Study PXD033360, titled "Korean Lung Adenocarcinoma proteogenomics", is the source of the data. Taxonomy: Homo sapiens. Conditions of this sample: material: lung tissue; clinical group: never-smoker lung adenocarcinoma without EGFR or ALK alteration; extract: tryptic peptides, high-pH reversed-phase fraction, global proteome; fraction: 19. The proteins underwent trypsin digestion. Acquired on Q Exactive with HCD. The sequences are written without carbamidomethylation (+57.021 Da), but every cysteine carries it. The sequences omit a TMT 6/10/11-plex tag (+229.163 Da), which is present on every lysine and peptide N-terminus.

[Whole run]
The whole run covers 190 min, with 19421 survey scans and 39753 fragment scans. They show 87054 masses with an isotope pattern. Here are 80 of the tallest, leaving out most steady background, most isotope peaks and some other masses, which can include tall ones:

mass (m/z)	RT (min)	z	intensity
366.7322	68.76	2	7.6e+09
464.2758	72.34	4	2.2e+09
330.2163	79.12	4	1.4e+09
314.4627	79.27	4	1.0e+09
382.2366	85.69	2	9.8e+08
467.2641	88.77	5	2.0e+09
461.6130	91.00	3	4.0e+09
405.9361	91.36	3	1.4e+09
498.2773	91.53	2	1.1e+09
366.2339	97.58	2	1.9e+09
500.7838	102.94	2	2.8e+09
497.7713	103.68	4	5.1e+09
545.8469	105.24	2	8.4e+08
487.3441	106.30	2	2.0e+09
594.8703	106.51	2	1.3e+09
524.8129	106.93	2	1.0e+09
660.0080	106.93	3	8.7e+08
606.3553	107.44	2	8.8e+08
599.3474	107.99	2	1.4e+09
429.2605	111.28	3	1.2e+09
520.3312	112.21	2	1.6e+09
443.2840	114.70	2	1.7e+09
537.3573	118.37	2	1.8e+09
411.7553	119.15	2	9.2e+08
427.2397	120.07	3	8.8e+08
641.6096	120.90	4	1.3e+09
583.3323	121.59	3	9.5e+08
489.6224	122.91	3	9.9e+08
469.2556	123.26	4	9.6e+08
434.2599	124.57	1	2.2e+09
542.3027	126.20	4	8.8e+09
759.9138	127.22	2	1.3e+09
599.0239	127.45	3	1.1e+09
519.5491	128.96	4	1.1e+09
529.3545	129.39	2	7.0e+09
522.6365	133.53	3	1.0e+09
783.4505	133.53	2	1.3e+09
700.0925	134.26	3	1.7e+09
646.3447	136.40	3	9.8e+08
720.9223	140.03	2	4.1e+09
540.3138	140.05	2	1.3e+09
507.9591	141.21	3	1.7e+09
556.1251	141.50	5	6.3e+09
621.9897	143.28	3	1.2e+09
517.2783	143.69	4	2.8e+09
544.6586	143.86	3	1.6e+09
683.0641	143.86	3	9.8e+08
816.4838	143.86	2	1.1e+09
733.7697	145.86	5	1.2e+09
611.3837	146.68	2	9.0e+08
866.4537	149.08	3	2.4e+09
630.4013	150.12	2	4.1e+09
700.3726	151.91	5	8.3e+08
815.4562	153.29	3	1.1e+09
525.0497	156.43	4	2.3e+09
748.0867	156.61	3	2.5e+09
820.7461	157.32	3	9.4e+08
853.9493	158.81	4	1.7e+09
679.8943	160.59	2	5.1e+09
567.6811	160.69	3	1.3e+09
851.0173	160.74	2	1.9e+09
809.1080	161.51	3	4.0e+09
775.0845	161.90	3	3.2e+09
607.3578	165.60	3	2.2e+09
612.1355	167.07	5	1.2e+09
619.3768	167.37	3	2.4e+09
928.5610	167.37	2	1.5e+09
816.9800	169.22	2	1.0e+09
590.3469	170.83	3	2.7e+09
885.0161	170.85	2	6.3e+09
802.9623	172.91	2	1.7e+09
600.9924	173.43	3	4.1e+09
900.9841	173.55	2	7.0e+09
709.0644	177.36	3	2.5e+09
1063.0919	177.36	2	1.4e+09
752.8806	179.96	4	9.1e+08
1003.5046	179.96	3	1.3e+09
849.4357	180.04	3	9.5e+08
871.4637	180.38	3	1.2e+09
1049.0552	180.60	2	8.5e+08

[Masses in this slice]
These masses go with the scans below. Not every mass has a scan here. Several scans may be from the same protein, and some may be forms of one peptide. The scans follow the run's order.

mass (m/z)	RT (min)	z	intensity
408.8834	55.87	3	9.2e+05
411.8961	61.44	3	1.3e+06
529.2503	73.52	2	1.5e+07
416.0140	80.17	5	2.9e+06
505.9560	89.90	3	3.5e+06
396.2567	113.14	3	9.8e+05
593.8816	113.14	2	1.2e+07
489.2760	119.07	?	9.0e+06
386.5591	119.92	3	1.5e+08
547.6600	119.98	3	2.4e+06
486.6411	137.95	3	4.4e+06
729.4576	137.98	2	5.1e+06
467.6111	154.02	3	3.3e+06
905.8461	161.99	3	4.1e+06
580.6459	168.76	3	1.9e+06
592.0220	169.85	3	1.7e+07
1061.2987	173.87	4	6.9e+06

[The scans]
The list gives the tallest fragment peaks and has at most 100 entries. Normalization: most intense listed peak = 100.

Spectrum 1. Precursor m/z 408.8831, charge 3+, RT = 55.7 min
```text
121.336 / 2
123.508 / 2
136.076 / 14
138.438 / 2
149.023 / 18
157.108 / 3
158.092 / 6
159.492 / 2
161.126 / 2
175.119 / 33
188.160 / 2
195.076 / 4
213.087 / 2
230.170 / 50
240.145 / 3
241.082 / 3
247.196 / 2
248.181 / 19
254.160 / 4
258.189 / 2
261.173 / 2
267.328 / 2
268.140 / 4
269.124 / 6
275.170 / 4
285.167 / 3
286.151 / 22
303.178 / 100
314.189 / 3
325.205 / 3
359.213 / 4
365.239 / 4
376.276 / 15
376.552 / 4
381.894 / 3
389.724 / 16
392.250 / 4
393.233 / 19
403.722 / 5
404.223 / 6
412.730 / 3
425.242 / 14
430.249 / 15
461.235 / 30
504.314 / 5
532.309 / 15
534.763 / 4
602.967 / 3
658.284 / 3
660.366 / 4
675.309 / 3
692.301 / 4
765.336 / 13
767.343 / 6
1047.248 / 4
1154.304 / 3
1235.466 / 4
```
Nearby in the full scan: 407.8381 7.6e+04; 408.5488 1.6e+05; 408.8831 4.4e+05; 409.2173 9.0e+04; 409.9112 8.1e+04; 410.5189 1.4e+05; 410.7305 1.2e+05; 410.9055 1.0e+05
Best match: YRQEDQR selected as M+1
Conf.: 98%
Source protein: ATP-sensitive inward rectifier potassium channel 15 (KCNJ15, Q99712)
Fragment annotation: 303.178 -> y2; 230.170 -> intact tag; 175.119 -> y1; 461.235 -> b5 2+; 286.151 -> y2-NH3; 393.233 -> b1; 532.309 -> b2-NH3; 136.076 -> Imm-Y; 404.223 -> b4 2+ isotope; 158.092 -> y1-NH3; 403.722 -> b4 2+; 660.366 -> b3-NH3; 365.239 -> a1; 275.170 -> b2 2+; 285.167 -> y2-H2O; 157.108 -> y1-H2O; 675.309 -> y5; 658.284 -> y5-NH3

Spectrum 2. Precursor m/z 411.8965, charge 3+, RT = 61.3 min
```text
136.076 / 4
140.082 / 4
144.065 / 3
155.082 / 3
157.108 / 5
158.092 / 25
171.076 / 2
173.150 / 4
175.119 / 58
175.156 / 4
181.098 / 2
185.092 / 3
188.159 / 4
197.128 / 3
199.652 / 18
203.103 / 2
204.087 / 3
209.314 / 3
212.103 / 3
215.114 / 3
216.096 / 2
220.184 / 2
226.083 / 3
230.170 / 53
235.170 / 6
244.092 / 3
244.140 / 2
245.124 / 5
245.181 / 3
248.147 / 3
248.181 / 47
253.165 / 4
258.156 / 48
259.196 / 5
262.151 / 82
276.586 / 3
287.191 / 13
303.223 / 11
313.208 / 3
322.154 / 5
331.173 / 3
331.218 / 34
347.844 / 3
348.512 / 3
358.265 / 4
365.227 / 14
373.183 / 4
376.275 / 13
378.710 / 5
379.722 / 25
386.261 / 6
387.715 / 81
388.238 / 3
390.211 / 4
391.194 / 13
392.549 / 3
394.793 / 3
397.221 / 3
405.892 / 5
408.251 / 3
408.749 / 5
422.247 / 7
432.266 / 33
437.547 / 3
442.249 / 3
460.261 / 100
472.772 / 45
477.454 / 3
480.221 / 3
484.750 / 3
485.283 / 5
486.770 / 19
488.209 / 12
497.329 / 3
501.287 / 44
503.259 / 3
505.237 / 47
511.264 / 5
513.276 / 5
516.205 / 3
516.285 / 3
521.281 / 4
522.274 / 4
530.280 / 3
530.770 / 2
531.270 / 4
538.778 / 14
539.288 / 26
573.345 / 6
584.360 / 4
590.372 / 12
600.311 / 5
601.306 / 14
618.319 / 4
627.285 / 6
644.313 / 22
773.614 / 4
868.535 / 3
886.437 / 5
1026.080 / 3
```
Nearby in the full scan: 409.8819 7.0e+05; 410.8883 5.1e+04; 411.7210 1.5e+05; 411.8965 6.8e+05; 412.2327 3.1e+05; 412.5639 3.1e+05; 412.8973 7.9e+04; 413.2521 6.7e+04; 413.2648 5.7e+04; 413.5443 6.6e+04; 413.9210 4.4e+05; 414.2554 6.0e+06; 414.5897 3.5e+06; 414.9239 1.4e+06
Best match: TEIRNESR
Conf.: 99%
Source protein: Zinc finger CCCH domain-containing protein 13 (ZC3H13, Q5T200)
Fragment annotation: 460.261 -> b2; 262.151 -> y2; 387.715 -> y6 2+; 175.119 -> y1; 230.170 -> intact tag; 505.237 -> y4; 331.218 -> b1; 432.266 -> a2; 158.092 -> y1-NH3; 644.313 -> y5-NH3; 486.770 -> b6 2+; 365.227 -> b4 2+; 391.194 -> y3; 488.209 -> y4-NH3; 303.223 -> a1; 422.247 -> b5 2+; 573.345 -> b3; 886.437 -> y7-NH3; 405.892 -> precursor-H2O 3+; 157.108 -> y1-H2O; 245.124 -> y2-NH3; 513.276 -> int. EIRN; 378.710 -> y6-H2O 2+; 373.183 -> y3-H2O; 521.281 -> b7-H2O 2+; 244.092 -> int. NE; 442.249 -> b2-H2O; 331.173 -> y5 2+; 226.083 -> int. NE-H2O; 244.140 -> y2-H2O; 216.096 -> int. NE-CO

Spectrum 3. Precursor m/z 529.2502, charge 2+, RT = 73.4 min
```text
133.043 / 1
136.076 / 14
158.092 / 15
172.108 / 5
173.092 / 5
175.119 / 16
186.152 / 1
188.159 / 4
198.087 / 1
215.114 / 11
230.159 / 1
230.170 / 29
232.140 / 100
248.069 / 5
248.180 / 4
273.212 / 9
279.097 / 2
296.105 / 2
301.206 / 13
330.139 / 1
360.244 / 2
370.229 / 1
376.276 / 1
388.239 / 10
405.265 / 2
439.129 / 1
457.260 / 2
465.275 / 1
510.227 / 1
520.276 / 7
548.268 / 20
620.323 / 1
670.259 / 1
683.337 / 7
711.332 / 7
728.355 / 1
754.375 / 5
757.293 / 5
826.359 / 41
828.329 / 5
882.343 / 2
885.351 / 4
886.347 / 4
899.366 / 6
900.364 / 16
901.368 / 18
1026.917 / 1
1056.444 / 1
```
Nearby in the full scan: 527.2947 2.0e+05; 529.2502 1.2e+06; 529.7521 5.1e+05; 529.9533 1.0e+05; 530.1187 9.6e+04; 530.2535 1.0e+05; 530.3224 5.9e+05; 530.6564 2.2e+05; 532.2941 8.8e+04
Best match: ASCYDGR
Conf.: 99%
Source protein: Coagulation factor XII (F12, P00748)
Fragment annotation: 232.140 -> y2; 826.359 -> b5; 230.170 -> intact tag; 548.268 -> b3; 175.119 -> y1; 158.092 -> y1-NH3; 136.076 -> Imm-Y; 301.206 -> b1; 215.114 -> y2-NH3; 388.239 -> b2; 273.212 -> a1; 683.337 -> a4; 520.276 -> a3; 711.332 -> b4; 757.293 -> y6; 248.069 -> int. SC; 279.097 -> int. YD; 360.244 -> a2; 330.139 -> y3-NH3; 370.229 -> b2-H2O; 439.129 -> int. CYD; 670.259 -> y5; 133.043 -> Imm-C(cam); 510.227 -> y4

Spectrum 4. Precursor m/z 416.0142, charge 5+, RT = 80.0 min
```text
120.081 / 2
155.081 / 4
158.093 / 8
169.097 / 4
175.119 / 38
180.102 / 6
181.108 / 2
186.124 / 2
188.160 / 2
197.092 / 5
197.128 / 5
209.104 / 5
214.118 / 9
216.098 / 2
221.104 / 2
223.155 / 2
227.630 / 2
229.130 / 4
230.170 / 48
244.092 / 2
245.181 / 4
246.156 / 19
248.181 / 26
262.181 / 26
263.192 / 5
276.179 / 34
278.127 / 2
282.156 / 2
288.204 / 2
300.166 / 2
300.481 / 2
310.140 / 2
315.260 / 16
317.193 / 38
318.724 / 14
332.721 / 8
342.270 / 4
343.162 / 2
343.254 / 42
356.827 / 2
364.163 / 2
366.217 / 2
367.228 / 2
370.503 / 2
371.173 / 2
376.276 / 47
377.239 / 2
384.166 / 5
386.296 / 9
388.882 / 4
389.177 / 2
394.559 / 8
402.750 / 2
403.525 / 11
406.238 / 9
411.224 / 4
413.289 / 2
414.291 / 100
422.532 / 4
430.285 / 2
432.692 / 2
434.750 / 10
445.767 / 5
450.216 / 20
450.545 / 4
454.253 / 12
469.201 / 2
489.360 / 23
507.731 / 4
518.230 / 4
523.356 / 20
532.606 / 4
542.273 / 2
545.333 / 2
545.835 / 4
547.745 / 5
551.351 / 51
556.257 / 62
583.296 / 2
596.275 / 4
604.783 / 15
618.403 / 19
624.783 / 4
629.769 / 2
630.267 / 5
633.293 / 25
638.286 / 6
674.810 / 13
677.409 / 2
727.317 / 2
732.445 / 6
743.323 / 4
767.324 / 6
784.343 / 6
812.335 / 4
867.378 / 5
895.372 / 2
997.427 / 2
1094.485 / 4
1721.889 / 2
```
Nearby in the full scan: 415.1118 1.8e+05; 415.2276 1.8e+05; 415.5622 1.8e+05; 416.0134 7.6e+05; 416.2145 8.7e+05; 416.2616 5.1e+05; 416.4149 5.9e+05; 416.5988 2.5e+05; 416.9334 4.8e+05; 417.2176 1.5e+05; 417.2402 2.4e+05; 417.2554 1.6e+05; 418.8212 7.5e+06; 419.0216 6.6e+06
Best match: IAHIM[+15.9949]GPPDRCEHAAR
Conf.: 99%
Source protein: Far upstream element-binding protein 2 (KHSRP, Q92945)
Fragment annotation: 414.291 -> b2; 556.257 -> y9 2+; 551.351 -> b3; 230.170 -> intact tag; 343.254 -> b1; 317.193 -> y3; 175.119 -> y1; 276.179 -> b3 2+; 633.293 -> y11 2+; 523.356 -> a3; 450.216 -> y7 2+; 246.156 -> y2; 315.260 -> a1; 604.783 -> y10 2+; 454.253 -> y4; 403.525 -> y10 3+; 434.750 -> b6 2+; 386.296 -> a2; 406.238 -> b5 2+; 158.093 -> y1-NH3; 332.721 -> b4 2+; 209.104 -> int. AH; 547.745 -> y9-NH3 2+; 1094.485 -> y9-NH3; 422.532 -> y11 3+; 507.731 -> y8 2+; 624.783 -> y11-NH3 2+; 596.275 -> y10-NH3 2+; 743.323 -> y6; 229.130 -> y2-NH3; 155.081 -> int. GP; 300.481 -> y7 3+; 310.140 -> int. PPD; 371.173 -> y9 3+; 227.630 -> y4 2+; 997.427 -> y8-NH3; 300.166 -> y3-NH3; 181.108 -> int. AH-CO; 583.296 -> y5

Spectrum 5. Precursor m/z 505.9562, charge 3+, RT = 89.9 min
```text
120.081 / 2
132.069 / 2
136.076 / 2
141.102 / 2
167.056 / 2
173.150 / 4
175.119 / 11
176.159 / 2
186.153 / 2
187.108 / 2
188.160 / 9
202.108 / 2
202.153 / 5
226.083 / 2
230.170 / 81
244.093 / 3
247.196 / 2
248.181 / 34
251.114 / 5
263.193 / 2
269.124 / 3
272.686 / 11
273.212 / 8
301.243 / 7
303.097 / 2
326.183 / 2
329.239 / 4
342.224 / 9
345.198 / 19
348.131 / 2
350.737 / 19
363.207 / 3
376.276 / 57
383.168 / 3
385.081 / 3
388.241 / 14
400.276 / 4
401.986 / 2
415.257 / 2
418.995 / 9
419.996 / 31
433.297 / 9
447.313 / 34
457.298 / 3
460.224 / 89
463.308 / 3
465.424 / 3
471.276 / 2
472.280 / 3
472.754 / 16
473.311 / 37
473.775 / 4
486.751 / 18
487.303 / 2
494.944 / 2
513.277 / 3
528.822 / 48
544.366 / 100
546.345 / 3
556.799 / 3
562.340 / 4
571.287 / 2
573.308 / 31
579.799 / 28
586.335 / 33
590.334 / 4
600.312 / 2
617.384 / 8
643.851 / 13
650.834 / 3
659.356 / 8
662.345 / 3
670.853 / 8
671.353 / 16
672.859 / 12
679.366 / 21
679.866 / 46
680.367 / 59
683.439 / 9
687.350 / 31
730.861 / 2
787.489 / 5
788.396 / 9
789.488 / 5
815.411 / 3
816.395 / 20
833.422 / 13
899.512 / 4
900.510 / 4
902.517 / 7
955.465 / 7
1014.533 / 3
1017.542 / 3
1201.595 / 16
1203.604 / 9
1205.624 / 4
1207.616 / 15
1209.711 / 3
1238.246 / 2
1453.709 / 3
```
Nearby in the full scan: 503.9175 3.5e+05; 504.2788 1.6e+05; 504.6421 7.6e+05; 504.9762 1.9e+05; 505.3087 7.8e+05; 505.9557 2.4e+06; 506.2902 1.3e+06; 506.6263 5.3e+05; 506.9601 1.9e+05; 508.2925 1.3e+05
Best match: DDLNERPAK
Conf.: 99%
Source protein: Transcriptional repressor NF-X1 (NFX1, Q12986)
Fragment annotation: 544.366 -> y3; 460.224 -> b2; 230.170 -> intact tag; 376.276 -> y1; 528.822 -> y7 2+; 447.313 -> y2; 586.335 -> y8 2+; 687.350 -> b4; 573.308 -> b3; 816.395 -> b5; 345.198 -> b1; 350.737 -> y4 2+; 486.751 -> b6 2+; 272.686 -> y3 2+; 683.439 -> y4-NH3; 342.224 -> y4-NH3 2+; 788.396 -> a5; 659.356 -> a4; 955.465 -> b6-NH3; 244.093 -> int. NE; 472.280 -> y6 2+; 513.277 -> int. LNER; 415.257 -> y5 2+; 226.083 -> int. NE-H2O

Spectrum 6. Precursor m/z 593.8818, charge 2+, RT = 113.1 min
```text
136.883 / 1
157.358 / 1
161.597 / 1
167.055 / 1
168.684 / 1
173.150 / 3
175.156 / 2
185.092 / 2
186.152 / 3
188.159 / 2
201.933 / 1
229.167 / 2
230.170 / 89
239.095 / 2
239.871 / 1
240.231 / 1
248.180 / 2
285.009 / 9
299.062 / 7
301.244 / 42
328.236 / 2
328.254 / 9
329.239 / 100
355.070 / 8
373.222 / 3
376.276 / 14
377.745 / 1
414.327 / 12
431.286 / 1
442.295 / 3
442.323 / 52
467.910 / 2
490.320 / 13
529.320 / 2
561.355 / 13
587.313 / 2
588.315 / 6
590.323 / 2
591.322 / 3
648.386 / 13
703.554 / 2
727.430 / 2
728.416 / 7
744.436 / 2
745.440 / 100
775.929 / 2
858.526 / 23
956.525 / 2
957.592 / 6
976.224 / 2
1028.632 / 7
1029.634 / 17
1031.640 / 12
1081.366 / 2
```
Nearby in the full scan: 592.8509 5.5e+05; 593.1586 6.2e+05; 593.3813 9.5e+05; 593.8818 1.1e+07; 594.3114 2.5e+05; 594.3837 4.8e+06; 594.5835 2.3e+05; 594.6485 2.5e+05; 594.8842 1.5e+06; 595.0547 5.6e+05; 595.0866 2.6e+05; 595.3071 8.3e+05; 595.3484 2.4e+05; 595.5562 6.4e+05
Best match: VIPSANK
Conf.: 99%
Source protein: Sciellin (SCEL, O95171)
Fragment annotation: 329.239 -> b1; 745.440 -> y5; 230.170 -> intact tag; 442.323 -> b2; 301.244 -> a1; 858.526 -> y6; 376.276 -> y1; 561.355 -> y3; 648.386 -> y4; 490.320 -> y2; 414.327 -> a2; 728.416 -> y5-NH3; 373.222 -> y5 2+; 727.430 -> y5-H2O; 185.092 -> int. PS

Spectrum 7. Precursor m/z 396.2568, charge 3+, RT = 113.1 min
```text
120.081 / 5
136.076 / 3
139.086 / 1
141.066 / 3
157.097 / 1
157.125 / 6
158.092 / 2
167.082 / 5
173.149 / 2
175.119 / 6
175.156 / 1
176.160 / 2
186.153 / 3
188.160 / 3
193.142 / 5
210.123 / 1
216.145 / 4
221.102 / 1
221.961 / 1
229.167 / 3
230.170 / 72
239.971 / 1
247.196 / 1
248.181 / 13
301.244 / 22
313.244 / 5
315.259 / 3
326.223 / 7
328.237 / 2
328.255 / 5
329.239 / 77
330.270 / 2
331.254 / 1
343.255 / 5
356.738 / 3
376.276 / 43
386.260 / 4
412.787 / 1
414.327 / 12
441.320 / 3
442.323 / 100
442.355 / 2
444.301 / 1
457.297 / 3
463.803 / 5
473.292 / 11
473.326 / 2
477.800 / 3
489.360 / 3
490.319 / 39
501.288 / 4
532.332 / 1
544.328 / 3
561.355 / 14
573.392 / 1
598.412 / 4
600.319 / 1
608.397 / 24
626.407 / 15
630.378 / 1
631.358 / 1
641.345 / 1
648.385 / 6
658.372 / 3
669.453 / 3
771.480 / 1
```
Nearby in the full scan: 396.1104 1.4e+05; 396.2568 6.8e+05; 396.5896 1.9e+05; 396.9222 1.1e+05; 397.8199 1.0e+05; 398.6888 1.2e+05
The same neutral mass as scan 6, at another charge and at about the same time. Recurring here: that scan's b1, b2, y1, y2, y3 and y4.
Best match: VIPSANK
Conf.: 99%
Source protein: Sciellin (SCEL, O95171)
Fragment annotation: 442.323 -> b2; 329.239 -> b1; 230.170 -> intact tag; 376.276 -> y1; 490.319 -> y2; 608.397 -> b4-H2O; 301.244 -> a1; 626.407 -> b4; 561.355 -> y3; 414.327 -> a2; 473.292 -> y2-NH3; 648.385 -> y4; 598.412 -> a4; 544.328 -> y3-NH3; 630.378 -> y4-H2O; 631.358 -> y4-NH3

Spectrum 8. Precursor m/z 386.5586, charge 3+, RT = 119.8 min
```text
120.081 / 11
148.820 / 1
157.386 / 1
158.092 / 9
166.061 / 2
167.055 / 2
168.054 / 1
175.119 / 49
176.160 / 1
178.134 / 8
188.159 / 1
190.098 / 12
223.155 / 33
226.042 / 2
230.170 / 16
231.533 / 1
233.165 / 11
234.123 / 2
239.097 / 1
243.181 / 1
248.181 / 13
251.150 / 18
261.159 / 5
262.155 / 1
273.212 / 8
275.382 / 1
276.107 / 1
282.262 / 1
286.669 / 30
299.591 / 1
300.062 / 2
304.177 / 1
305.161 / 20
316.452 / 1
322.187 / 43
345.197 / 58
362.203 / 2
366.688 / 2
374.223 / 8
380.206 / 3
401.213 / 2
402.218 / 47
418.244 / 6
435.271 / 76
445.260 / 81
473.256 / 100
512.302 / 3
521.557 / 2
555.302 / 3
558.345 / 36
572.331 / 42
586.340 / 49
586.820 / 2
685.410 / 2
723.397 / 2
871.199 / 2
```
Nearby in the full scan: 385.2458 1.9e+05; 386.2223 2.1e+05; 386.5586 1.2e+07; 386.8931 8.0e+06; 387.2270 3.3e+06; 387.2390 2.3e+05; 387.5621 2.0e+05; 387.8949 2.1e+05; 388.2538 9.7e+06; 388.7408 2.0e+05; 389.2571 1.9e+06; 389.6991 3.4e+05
Best match: none found

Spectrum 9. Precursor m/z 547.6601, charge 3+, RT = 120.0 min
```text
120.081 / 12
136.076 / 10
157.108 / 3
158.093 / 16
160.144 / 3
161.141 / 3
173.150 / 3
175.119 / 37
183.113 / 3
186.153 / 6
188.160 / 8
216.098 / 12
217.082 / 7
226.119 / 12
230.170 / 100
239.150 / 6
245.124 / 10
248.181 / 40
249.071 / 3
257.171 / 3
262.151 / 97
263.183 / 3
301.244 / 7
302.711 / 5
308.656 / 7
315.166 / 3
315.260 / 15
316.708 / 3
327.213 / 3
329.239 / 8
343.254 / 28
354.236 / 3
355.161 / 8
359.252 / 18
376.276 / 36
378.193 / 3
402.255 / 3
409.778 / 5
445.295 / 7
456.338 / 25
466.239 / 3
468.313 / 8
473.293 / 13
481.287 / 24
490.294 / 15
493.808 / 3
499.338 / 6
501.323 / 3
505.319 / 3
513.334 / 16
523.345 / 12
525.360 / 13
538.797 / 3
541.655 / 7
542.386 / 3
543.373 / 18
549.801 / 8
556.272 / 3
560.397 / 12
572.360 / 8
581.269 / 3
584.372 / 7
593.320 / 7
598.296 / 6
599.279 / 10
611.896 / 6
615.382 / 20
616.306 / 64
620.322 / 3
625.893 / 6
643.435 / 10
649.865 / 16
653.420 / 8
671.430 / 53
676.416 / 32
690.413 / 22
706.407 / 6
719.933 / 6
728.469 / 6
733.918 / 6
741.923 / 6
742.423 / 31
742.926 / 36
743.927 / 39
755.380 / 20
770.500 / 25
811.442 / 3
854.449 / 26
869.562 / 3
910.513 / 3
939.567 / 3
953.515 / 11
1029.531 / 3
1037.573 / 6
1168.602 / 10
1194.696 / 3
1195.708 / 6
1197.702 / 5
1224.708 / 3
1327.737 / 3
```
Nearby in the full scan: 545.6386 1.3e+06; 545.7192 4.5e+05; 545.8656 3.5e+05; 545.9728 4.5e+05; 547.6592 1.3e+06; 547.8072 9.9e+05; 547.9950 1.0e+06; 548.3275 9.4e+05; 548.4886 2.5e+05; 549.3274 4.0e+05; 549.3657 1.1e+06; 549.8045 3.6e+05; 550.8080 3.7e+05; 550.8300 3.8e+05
Best match: LLSQVVRPQESR
Conf.: 99%
Source protein: Zinc finger CCCH domain-containing protein 13 (ZC3H13, Q5T200)
Fragment annotation: 230.170 -> intact tag; 262.151 -> y2; 616.306 -> y5; 671.430 -> b4; 175.119 -> y1; 343.254 -> b1; 854.449 -> y7-NH3; 456.338 -> b2; 770.500 -> b5; 481.287 -> int. VRPQ; 690.413 -> b10 2+; 755.380 -> y6-NH3; 543.373 -> b3; 649.865 -> y11 2+; 513.334 -> b7 2+; 158.093 -> y1-NH3; 315.260 -> a1; 525.360 -> b3-H2O; 226.119 -> int. PQ; 216.098 -> int. SQ; 953.515 -> y8-NH3; 1168.602 -> y10-NH3; 643.435 -> a4; 599.279 -> y5-NH3; 245.124 -> y2-NH3; 653.420 -> b4-H2O; 355.161 -> int. PQE; 549.801 -> y9 2+; 541.655 -> precursor-H2O 3+; 217.082 -> int. ES; 308.656 -> y5 2+; 593.320 -> y10 2+; 625.893 -> b9 2+; 598.296 -> y5-H2O; 869.562 -> b6; 378.193 -> y6-NH3 2+; 157.108 -> y1-H2O; 315.166 -> int. SQV

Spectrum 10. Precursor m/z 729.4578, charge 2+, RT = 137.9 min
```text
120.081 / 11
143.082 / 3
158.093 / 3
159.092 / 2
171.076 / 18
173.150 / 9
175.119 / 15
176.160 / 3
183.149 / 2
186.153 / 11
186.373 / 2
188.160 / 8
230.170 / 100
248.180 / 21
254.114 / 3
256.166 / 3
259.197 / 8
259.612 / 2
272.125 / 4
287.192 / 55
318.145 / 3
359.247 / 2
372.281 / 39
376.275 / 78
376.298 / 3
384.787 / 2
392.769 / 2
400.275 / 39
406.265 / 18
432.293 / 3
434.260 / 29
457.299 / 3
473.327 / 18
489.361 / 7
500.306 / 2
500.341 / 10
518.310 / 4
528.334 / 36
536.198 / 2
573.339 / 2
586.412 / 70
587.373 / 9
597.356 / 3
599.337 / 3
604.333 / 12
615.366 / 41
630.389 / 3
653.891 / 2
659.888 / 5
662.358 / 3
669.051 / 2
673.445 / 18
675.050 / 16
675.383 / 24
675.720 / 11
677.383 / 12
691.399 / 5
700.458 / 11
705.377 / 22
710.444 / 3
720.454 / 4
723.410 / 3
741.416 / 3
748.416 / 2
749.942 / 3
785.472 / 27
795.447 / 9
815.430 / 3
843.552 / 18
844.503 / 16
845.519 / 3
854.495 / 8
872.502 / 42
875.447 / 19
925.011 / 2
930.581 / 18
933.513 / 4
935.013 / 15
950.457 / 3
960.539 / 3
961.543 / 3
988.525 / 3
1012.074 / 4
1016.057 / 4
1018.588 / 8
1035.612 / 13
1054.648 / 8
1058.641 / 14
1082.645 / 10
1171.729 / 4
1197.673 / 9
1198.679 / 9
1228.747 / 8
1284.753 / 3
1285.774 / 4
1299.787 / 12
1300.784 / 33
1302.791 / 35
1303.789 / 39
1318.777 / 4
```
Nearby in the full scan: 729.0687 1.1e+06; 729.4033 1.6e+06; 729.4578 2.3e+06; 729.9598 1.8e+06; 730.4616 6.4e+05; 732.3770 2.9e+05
Best match: GIQSLGSPIK
Conf.: 99%
Source protein: Sciellin (SCEL, O95171)
Fragment annotation: 230.170 -> intact tag; 376.275 -> y1; 586.412 -> y3; 287.192 -> b1; 872.502 -> b7; 615.366 -> b4; 400.275 -> b2; 372.281 -> a2; 528.334 -> b3; 785.472 -> b6; 930.581 -> y7; 843.552 -> y6; 673.445 -> y4; 844.503 -> a7; 1058.641 -> y8; 1082.645 -> b9; 500.341 -> a3; 587.373 -> a4; 1054.648 -> a9; 259.197 -> a1; 854.495 -> b7-H2O; 489.361 -> y2; 1171.729 -> y9; 720.454 -> precursor-H2O 2+; 710.444 -> b5-H2O; 597.356 -> b4-H2O; 359.247 -> y1-NH3

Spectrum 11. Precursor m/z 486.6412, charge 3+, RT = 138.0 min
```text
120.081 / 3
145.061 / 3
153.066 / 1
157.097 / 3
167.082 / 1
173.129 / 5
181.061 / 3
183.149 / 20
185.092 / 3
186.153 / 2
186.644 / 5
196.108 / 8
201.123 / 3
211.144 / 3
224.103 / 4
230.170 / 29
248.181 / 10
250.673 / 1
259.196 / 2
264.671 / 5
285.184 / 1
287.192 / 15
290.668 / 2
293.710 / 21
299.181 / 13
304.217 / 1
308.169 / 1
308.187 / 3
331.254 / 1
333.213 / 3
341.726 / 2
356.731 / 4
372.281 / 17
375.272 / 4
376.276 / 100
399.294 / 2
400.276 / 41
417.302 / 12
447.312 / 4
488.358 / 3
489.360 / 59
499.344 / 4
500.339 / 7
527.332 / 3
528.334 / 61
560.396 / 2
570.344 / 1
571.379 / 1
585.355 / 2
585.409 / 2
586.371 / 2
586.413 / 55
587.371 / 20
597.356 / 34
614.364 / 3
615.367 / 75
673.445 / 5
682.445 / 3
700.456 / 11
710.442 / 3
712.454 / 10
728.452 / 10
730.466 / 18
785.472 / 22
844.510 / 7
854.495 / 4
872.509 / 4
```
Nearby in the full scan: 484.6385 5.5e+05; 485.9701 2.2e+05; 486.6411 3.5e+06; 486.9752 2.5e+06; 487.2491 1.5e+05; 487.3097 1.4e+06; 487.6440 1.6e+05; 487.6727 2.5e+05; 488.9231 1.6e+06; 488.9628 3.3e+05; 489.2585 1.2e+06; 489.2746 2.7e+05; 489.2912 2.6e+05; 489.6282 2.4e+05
The same neutral mass as scan 10, at another charge and at about the same time. Recurring here: scan 10's b3, b4, b6, b7, y1, y2, y3 and y4.
Best match: GIQSLGSPIK
Conf.: 99%
Source protein: Sciellin (SCEL, O95171)
Fragment annotation: 376.276 -> y1; 615.367 -> b4; 528.334 -> b3; 489.360 -> y2; 586.413 -> y3; 400.276 -> b2; 597.356 -> b4-H2O; 230.170 -> intact tag; 785.472 -> b6; 293.710 -> y3 2+; 587.371 -> a4; 183.149 -> int. PI-CO; 730.466 -> y5; 372.281 -> a2; 287.192 -> b1; 700.456 -> a5; 728.452 -> b5; 712.454 -> y5-H2O; 844.510 -> a7; 500.339 -> a3; 173.129 -> int. SL-CO; 673.445 -> y4; 356.731 -> y5-H2O 2+; 872.509 -> b7; 854.495 -> b7-H2O; 211.144 -> int. PI; 710.442 -> b5-H2O; 157.097 -> int. SP-CO; 145.061 -> int. GS; 201.123 -> int. SL; 185.092 -> int. SP; 259.196 -> a1; 586.371 -> y9 2+; 167.082 -> int. SP-H2O

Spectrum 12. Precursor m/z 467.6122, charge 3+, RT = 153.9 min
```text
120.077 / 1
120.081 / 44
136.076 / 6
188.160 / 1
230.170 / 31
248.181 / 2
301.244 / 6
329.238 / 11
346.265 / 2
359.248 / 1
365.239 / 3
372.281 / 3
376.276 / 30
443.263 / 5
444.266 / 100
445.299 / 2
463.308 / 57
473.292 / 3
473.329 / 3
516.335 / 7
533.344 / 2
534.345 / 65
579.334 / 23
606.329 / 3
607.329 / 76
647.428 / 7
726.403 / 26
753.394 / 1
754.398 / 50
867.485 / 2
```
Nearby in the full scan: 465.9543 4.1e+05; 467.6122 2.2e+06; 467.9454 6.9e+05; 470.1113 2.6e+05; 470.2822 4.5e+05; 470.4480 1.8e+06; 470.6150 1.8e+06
Best match: VDYFIASK
Conf.: 99%
Source protein: Translocation protein SEC62 (SEC62, Q99442)
Fragment annotation: 444.266 -> b2; 607.329 -> b3; 534.345 -> y3; 463.308 -> y2; 754.398 -> b4; 120.081 -> Imm-F; 230.170 -> intact tag; 376.276 -> y1; 726.403 -> a4; 579.334 -> a3; 329.238 -> b1; 647.428 -> y4; 516.335 -> y3-H2O; 136.076 -> Imm-Y; 301.244 -> a1; 867.485 -> b5; 445.299 -> y2-H2O; 359.248 -> y1-NH3

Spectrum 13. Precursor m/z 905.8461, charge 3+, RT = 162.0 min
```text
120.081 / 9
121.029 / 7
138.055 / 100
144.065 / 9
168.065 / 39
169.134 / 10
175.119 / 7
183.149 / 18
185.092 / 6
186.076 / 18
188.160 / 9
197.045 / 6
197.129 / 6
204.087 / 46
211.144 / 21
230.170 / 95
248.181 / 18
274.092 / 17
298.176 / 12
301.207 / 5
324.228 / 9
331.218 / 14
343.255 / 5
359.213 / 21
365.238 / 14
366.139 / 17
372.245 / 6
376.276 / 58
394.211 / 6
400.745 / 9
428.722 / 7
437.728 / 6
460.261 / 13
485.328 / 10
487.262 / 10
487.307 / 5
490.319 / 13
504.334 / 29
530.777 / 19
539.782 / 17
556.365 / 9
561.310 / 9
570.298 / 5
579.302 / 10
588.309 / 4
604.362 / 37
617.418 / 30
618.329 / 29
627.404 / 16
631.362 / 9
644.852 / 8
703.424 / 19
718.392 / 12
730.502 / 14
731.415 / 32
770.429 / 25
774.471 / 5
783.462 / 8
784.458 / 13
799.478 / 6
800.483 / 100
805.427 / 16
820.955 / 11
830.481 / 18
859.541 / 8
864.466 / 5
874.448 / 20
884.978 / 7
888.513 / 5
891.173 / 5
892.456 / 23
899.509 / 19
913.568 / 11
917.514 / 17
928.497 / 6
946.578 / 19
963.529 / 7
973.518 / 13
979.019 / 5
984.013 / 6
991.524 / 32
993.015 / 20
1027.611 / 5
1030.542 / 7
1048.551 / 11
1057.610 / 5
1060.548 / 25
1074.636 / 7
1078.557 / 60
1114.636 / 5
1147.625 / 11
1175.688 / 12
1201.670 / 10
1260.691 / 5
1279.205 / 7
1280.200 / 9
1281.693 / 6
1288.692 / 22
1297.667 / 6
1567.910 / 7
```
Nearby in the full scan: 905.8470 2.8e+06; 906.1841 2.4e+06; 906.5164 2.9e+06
Best match: LSNSSSSVSPLILSSNLPVNNK
Conf.: 99%
Source protein: Ashwin (C2orf49, Q9BVC5)
Fragment annotation: 800.483 -> y5; 230.170 -> intact tag; 1078.557 -> b9; 376.276 -> y1; 604.362 -> y3; 991.524 -> b8; 1060.548 -> b9-H2O; 892.456 -> b7; 1288.692 -> b11; 874.448 -> b7-H2O; 703.424 -> y4; 805.427 -> b6; 490.319 -> y2; 973.518 -> b8-H2O; 718.392 -> b5; 298.176 -> int. SPL; 913.568 -> y6; 1201.670 -> y9; 631.362 -> b4; 400.745 -> y5 2+; 324.228 -> int. PLI; 783.462 -> y5-NH3; 963.529 -> a8; 864.466 -> a7; 1114.636 -> y8; 343.255 -> b1; 1027.611 -> y7

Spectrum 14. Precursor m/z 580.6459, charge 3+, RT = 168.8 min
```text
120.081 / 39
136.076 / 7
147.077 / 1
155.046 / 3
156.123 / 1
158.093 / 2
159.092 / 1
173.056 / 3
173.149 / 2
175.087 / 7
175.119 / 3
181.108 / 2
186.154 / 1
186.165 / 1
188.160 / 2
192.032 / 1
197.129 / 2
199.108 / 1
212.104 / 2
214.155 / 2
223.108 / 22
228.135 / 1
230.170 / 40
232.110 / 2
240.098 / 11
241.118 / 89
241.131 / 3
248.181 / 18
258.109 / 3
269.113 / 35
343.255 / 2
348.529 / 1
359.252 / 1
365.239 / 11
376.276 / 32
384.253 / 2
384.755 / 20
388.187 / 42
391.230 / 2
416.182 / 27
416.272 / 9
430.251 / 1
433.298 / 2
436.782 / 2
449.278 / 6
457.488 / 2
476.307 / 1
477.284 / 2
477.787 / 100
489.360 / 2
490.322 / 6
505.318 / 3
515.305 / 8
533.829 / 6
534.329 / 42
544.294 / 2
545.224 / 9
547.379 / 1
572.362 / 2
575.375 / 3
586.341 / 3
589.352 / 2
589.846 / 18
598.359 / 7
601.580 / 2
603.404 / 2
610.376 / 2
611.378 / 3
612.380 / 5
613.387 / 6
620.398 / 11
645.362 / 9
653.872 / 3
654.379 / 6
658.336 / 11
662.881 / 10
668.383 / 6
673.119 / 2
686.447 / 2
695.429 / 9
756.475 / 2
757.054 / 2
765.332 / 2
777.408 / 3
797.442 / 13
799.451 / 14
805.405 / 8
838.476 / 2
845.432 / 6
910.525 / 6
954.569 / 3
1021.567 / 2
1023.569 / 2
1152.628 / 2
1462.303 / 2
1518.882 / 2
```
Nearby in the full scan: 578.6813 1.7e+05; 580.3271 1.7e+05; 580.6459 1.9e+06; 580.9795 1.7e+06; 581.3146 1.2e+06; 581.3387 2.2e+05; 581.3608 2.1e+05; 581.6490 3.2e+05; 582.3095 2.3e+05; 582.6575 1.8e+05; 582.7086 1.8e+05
Best match: no peptide assigned

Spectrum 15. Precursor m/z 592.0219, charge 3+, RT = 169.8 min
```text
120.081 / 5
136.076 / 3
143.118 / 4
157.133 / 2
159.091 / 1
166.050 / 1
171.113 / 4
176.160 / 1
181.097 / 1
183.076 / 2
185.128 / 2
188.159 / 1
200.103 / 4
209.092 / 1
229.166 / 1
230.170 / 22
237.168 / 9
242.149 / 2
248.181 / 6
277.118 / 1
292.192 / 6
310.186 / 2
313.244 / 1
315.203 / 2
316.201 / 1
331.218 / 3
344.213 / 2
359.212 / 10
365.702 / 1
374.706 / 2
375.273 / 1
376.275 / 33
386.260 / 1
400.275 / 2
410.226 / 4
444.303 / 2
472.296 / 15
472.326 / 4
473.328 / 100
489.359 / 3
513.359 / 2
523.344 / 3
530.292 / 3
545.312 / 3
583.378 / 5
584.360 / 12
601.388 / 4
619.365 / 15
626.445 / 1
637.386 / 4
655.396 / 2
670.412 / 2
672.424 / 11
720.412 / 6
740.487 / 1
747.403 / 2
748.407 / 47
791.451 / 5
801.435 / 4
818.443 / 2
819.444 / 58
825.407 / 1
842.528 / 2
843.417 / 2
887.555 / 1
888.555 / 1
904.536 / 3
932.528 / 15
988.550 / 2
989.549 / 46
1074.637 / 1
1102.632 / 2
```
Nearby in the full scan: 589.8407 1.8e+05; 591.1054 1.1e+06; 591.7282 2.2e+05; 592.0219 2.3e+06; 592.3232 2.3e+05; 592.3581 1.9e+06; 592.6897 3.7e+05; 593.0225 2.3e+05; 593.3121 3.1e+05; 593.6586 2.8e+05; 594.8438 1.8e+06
Best match: ELFEALGIAQPK
Conf.: 99%
Source protein: 26S proteasome regulatory subunit 8 (PSMC5, P62195)
Fragment annotation: 473.328 -> y2; 819.444 -> b5; 748.407 -> b4; 989.549 -> b7; 376.275 -> y1; 230.170 -> intact tag; 932.528 -> b6; 619.365 -> b3; 472.296 -> b2; 584.360 -> y3-NH3; 672.424 -> y4; 359.212 -> b1; 237.168 -> y2 2+; 720.412 -> a4; 120.081 -> Imm-F; 791.451 -> a5; 583.378 -> y3-H2O; 601.388 -> y3; 143.118 -> int. LG-CO; 171.113 -> int. LG; 801.435 -> b5-H2O; 200.103 -> int. AQ; 331.218 -> a1; 904.536 -> a6; 1102.632 -> b8; 242.149 -> int. ALG; 655.396 -> y4-NH3; 444.303 -> a2; 185.128 -> int. AL; 157.133 -> int. AL-CO; 842.528 -> y6; 1074.637 -> a8; 277.118 -> int. FE

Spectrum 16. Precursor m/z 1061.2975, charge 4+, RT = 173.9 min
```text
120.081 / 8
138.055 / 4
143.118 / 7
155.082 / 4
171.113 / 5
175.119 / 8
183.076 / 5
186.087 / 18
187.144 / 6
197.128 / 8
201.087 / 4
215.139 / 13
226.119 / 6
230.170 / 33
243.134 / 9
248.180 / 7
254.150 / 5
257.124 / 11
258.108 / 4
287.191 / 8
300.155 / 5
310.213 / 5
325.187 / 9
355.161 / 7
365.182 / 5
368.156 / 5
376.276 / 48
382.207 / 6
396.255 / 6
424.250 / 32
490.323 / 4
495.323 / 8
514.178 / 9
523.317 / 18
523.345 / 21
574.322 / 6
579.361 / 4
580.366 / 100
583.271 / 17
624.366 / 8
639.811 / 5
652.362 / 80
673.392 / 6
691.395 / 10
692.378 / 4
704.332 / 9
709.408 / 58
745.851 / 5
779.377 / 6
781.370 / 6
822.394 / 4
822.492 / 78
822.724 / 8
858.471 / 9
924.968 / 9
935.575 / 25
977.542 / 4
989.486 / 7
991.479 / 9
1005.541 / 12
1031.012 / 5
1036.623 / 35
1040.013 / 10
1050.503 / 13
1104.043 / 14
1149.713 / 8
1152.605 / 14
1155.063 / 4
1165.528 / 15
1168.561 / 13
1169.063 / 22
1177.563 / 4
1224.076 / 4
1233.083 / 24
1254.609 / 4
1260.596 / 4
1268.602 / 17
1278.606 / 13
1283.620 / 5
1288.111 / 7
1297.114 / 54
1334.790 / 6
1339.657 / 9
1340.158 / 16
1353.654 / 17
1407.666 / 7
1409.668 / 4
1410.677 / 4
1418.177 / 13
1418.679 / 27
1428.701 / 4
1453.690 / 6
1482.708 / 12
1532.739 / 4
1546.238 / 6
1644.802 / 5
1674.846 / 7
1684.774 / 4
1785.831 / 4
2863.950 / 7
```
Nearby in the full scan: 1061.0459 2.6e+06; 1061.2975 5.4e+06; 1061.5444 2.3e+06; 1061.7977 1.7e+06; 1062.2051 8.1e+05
Best match: GHVEPGEDDLETALRETQEEAGIEAGQLTIIEGFK selected as M+2
Conf.: 99%
Source protein: Bis(5'-nucleosyl)-tetraphosphatase [asymmetrical] (NUDT2, P50583)
Fragment annotation: 580.366 -> y3; 652.362 -> b4; 822.492 -> y5; 709.408 -> y4; 1297.114 -> b22 2+; 376.276 -> y1; 1036.623 -> y7; 230.170 -> intact tag; 424.250 -> b2; 1418.679 -> b24 2+ isotope; 935.575 -> y6; 1233.083 -> b20 2+; 1169.063 -> b19 2+ isotope; 523.345 -> y2; 186.087 -> int. GQ; 523.317 -> b3; 1353.654 -> b23 2+; 1268.602 -> b21 2+; 583.271 -> b9 2+; 1165.528 -> b9; 1104.043 -> b18 2+; 1418.177 -> b24 2+; 1168.561 -> b19 2+; 1278.606 -> b10; 215.139 -> int. LT; 1050.503 -> b8; 257.124 -> int. AGQ; 691.395 -> y4-H2O; 1040.013 -> b17 2+; 704.332 -> b11 2+; 243.134 -> int. LE; 924.968 -> b15 2+; 514.178 -> int. PGEDD; 120.081 -> Imm-F; 197.128 -> int. LT-H2O; 495.323 -> a3; 822.724 -> b20 3+ isotope; 1149.713 -> y8; 287.191 -> b1; 624.366 -> a4; 1288.111 -> b22-H2O 2+; 143.118 -> int. GI-CO; 989.486 -> b16 2+; 1407.666 -> b11; 1453.690 -> b25 2+; 396.255 -> a2; 187.144 -> int. LT-CO; 1334.790 -> y10; 779.377 -> b19 3+; 1546.238 -> b27 2+; 781.370 -> b13-H2O 2+; 171.113 -> int. GI; 1031.012 -> b17-H2O 2+; 639.811 -> b10 2+; 183.076 -> int. EA-H2O; 300.155 -> int. GIE; 1644.802 -> b29-NH3 2+; 745.851 -> b12-H2O 2+; 1224.076 -> b20-H2O 2+; 822.394 -> b20 3+; 1260.596 -> b10-H2O; 258.108 -> int. QE; 155.082 -> int. PG; 1409.668 -> b24-NH3 2+; 201.087 -> int. EA; 692.378 -> y4-NH3

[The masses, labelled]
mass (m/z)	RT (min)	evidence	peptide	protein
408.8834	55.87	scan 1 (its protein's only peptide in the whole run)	YRQEDQR selected as M+1	KCNJ15 (rests on one peptide)
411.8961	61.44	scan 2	TEIRNESR	ZC3H13
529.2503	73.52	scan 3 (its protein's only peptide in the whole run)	ASCYDGR	F12 (rests on one peptide)
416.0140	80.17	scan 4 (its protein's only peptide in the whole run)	IAHIM[+15.9949]GPPDRCEHAAR	KHSRP (rests on one peptide)
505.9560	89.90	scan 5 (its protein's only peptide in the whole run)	DDLNERPAK	NFX1 (rests on one peptide)
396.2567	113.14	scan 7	VIPSANK	SCEL
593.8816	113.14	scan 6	VIPSANK	SCEL
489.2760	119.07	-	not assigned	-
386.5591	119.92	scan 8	not assigned	-
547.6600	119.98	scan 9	LLSQVVRPQESR	ZC3H13
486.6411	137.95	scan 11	GIQSLGSPIK	SCEL
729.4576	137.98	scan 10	GIQSLGSPIK	SCEL
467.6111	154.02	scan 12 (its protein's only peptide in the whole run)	VDYFIASK	SEC62 (rests on one peptide)
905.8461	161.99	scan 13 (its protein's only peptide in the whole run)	LSNSSSSVSPLILSSNLPVNNK	C2orf49 (rests on one peptide)
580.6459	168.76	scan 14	not assigned	-
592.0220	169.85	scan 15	ELFEALGIAQPK	PSMC5
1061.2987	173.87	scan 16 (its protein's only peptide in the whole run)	GHVEPGEDDLETALRETQEEAGIEAGQLTIIEGFK selected as M+2	NUDT2 (rests on one peptide)

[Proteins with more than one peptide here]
- Scans 2 and 9: 2 peptides of Zinc finger CCCH domain-containing protein 13 (ZC3H13, Q5T200). These scans cover residues 541-548 and 863-874 of its 1668 residues.
- Scans 6, 7, 10 and 11: 2 peptides of Sciellin (SCEL, O95171). These scans cover residues 306-315 and 456-462 of its 688 residues.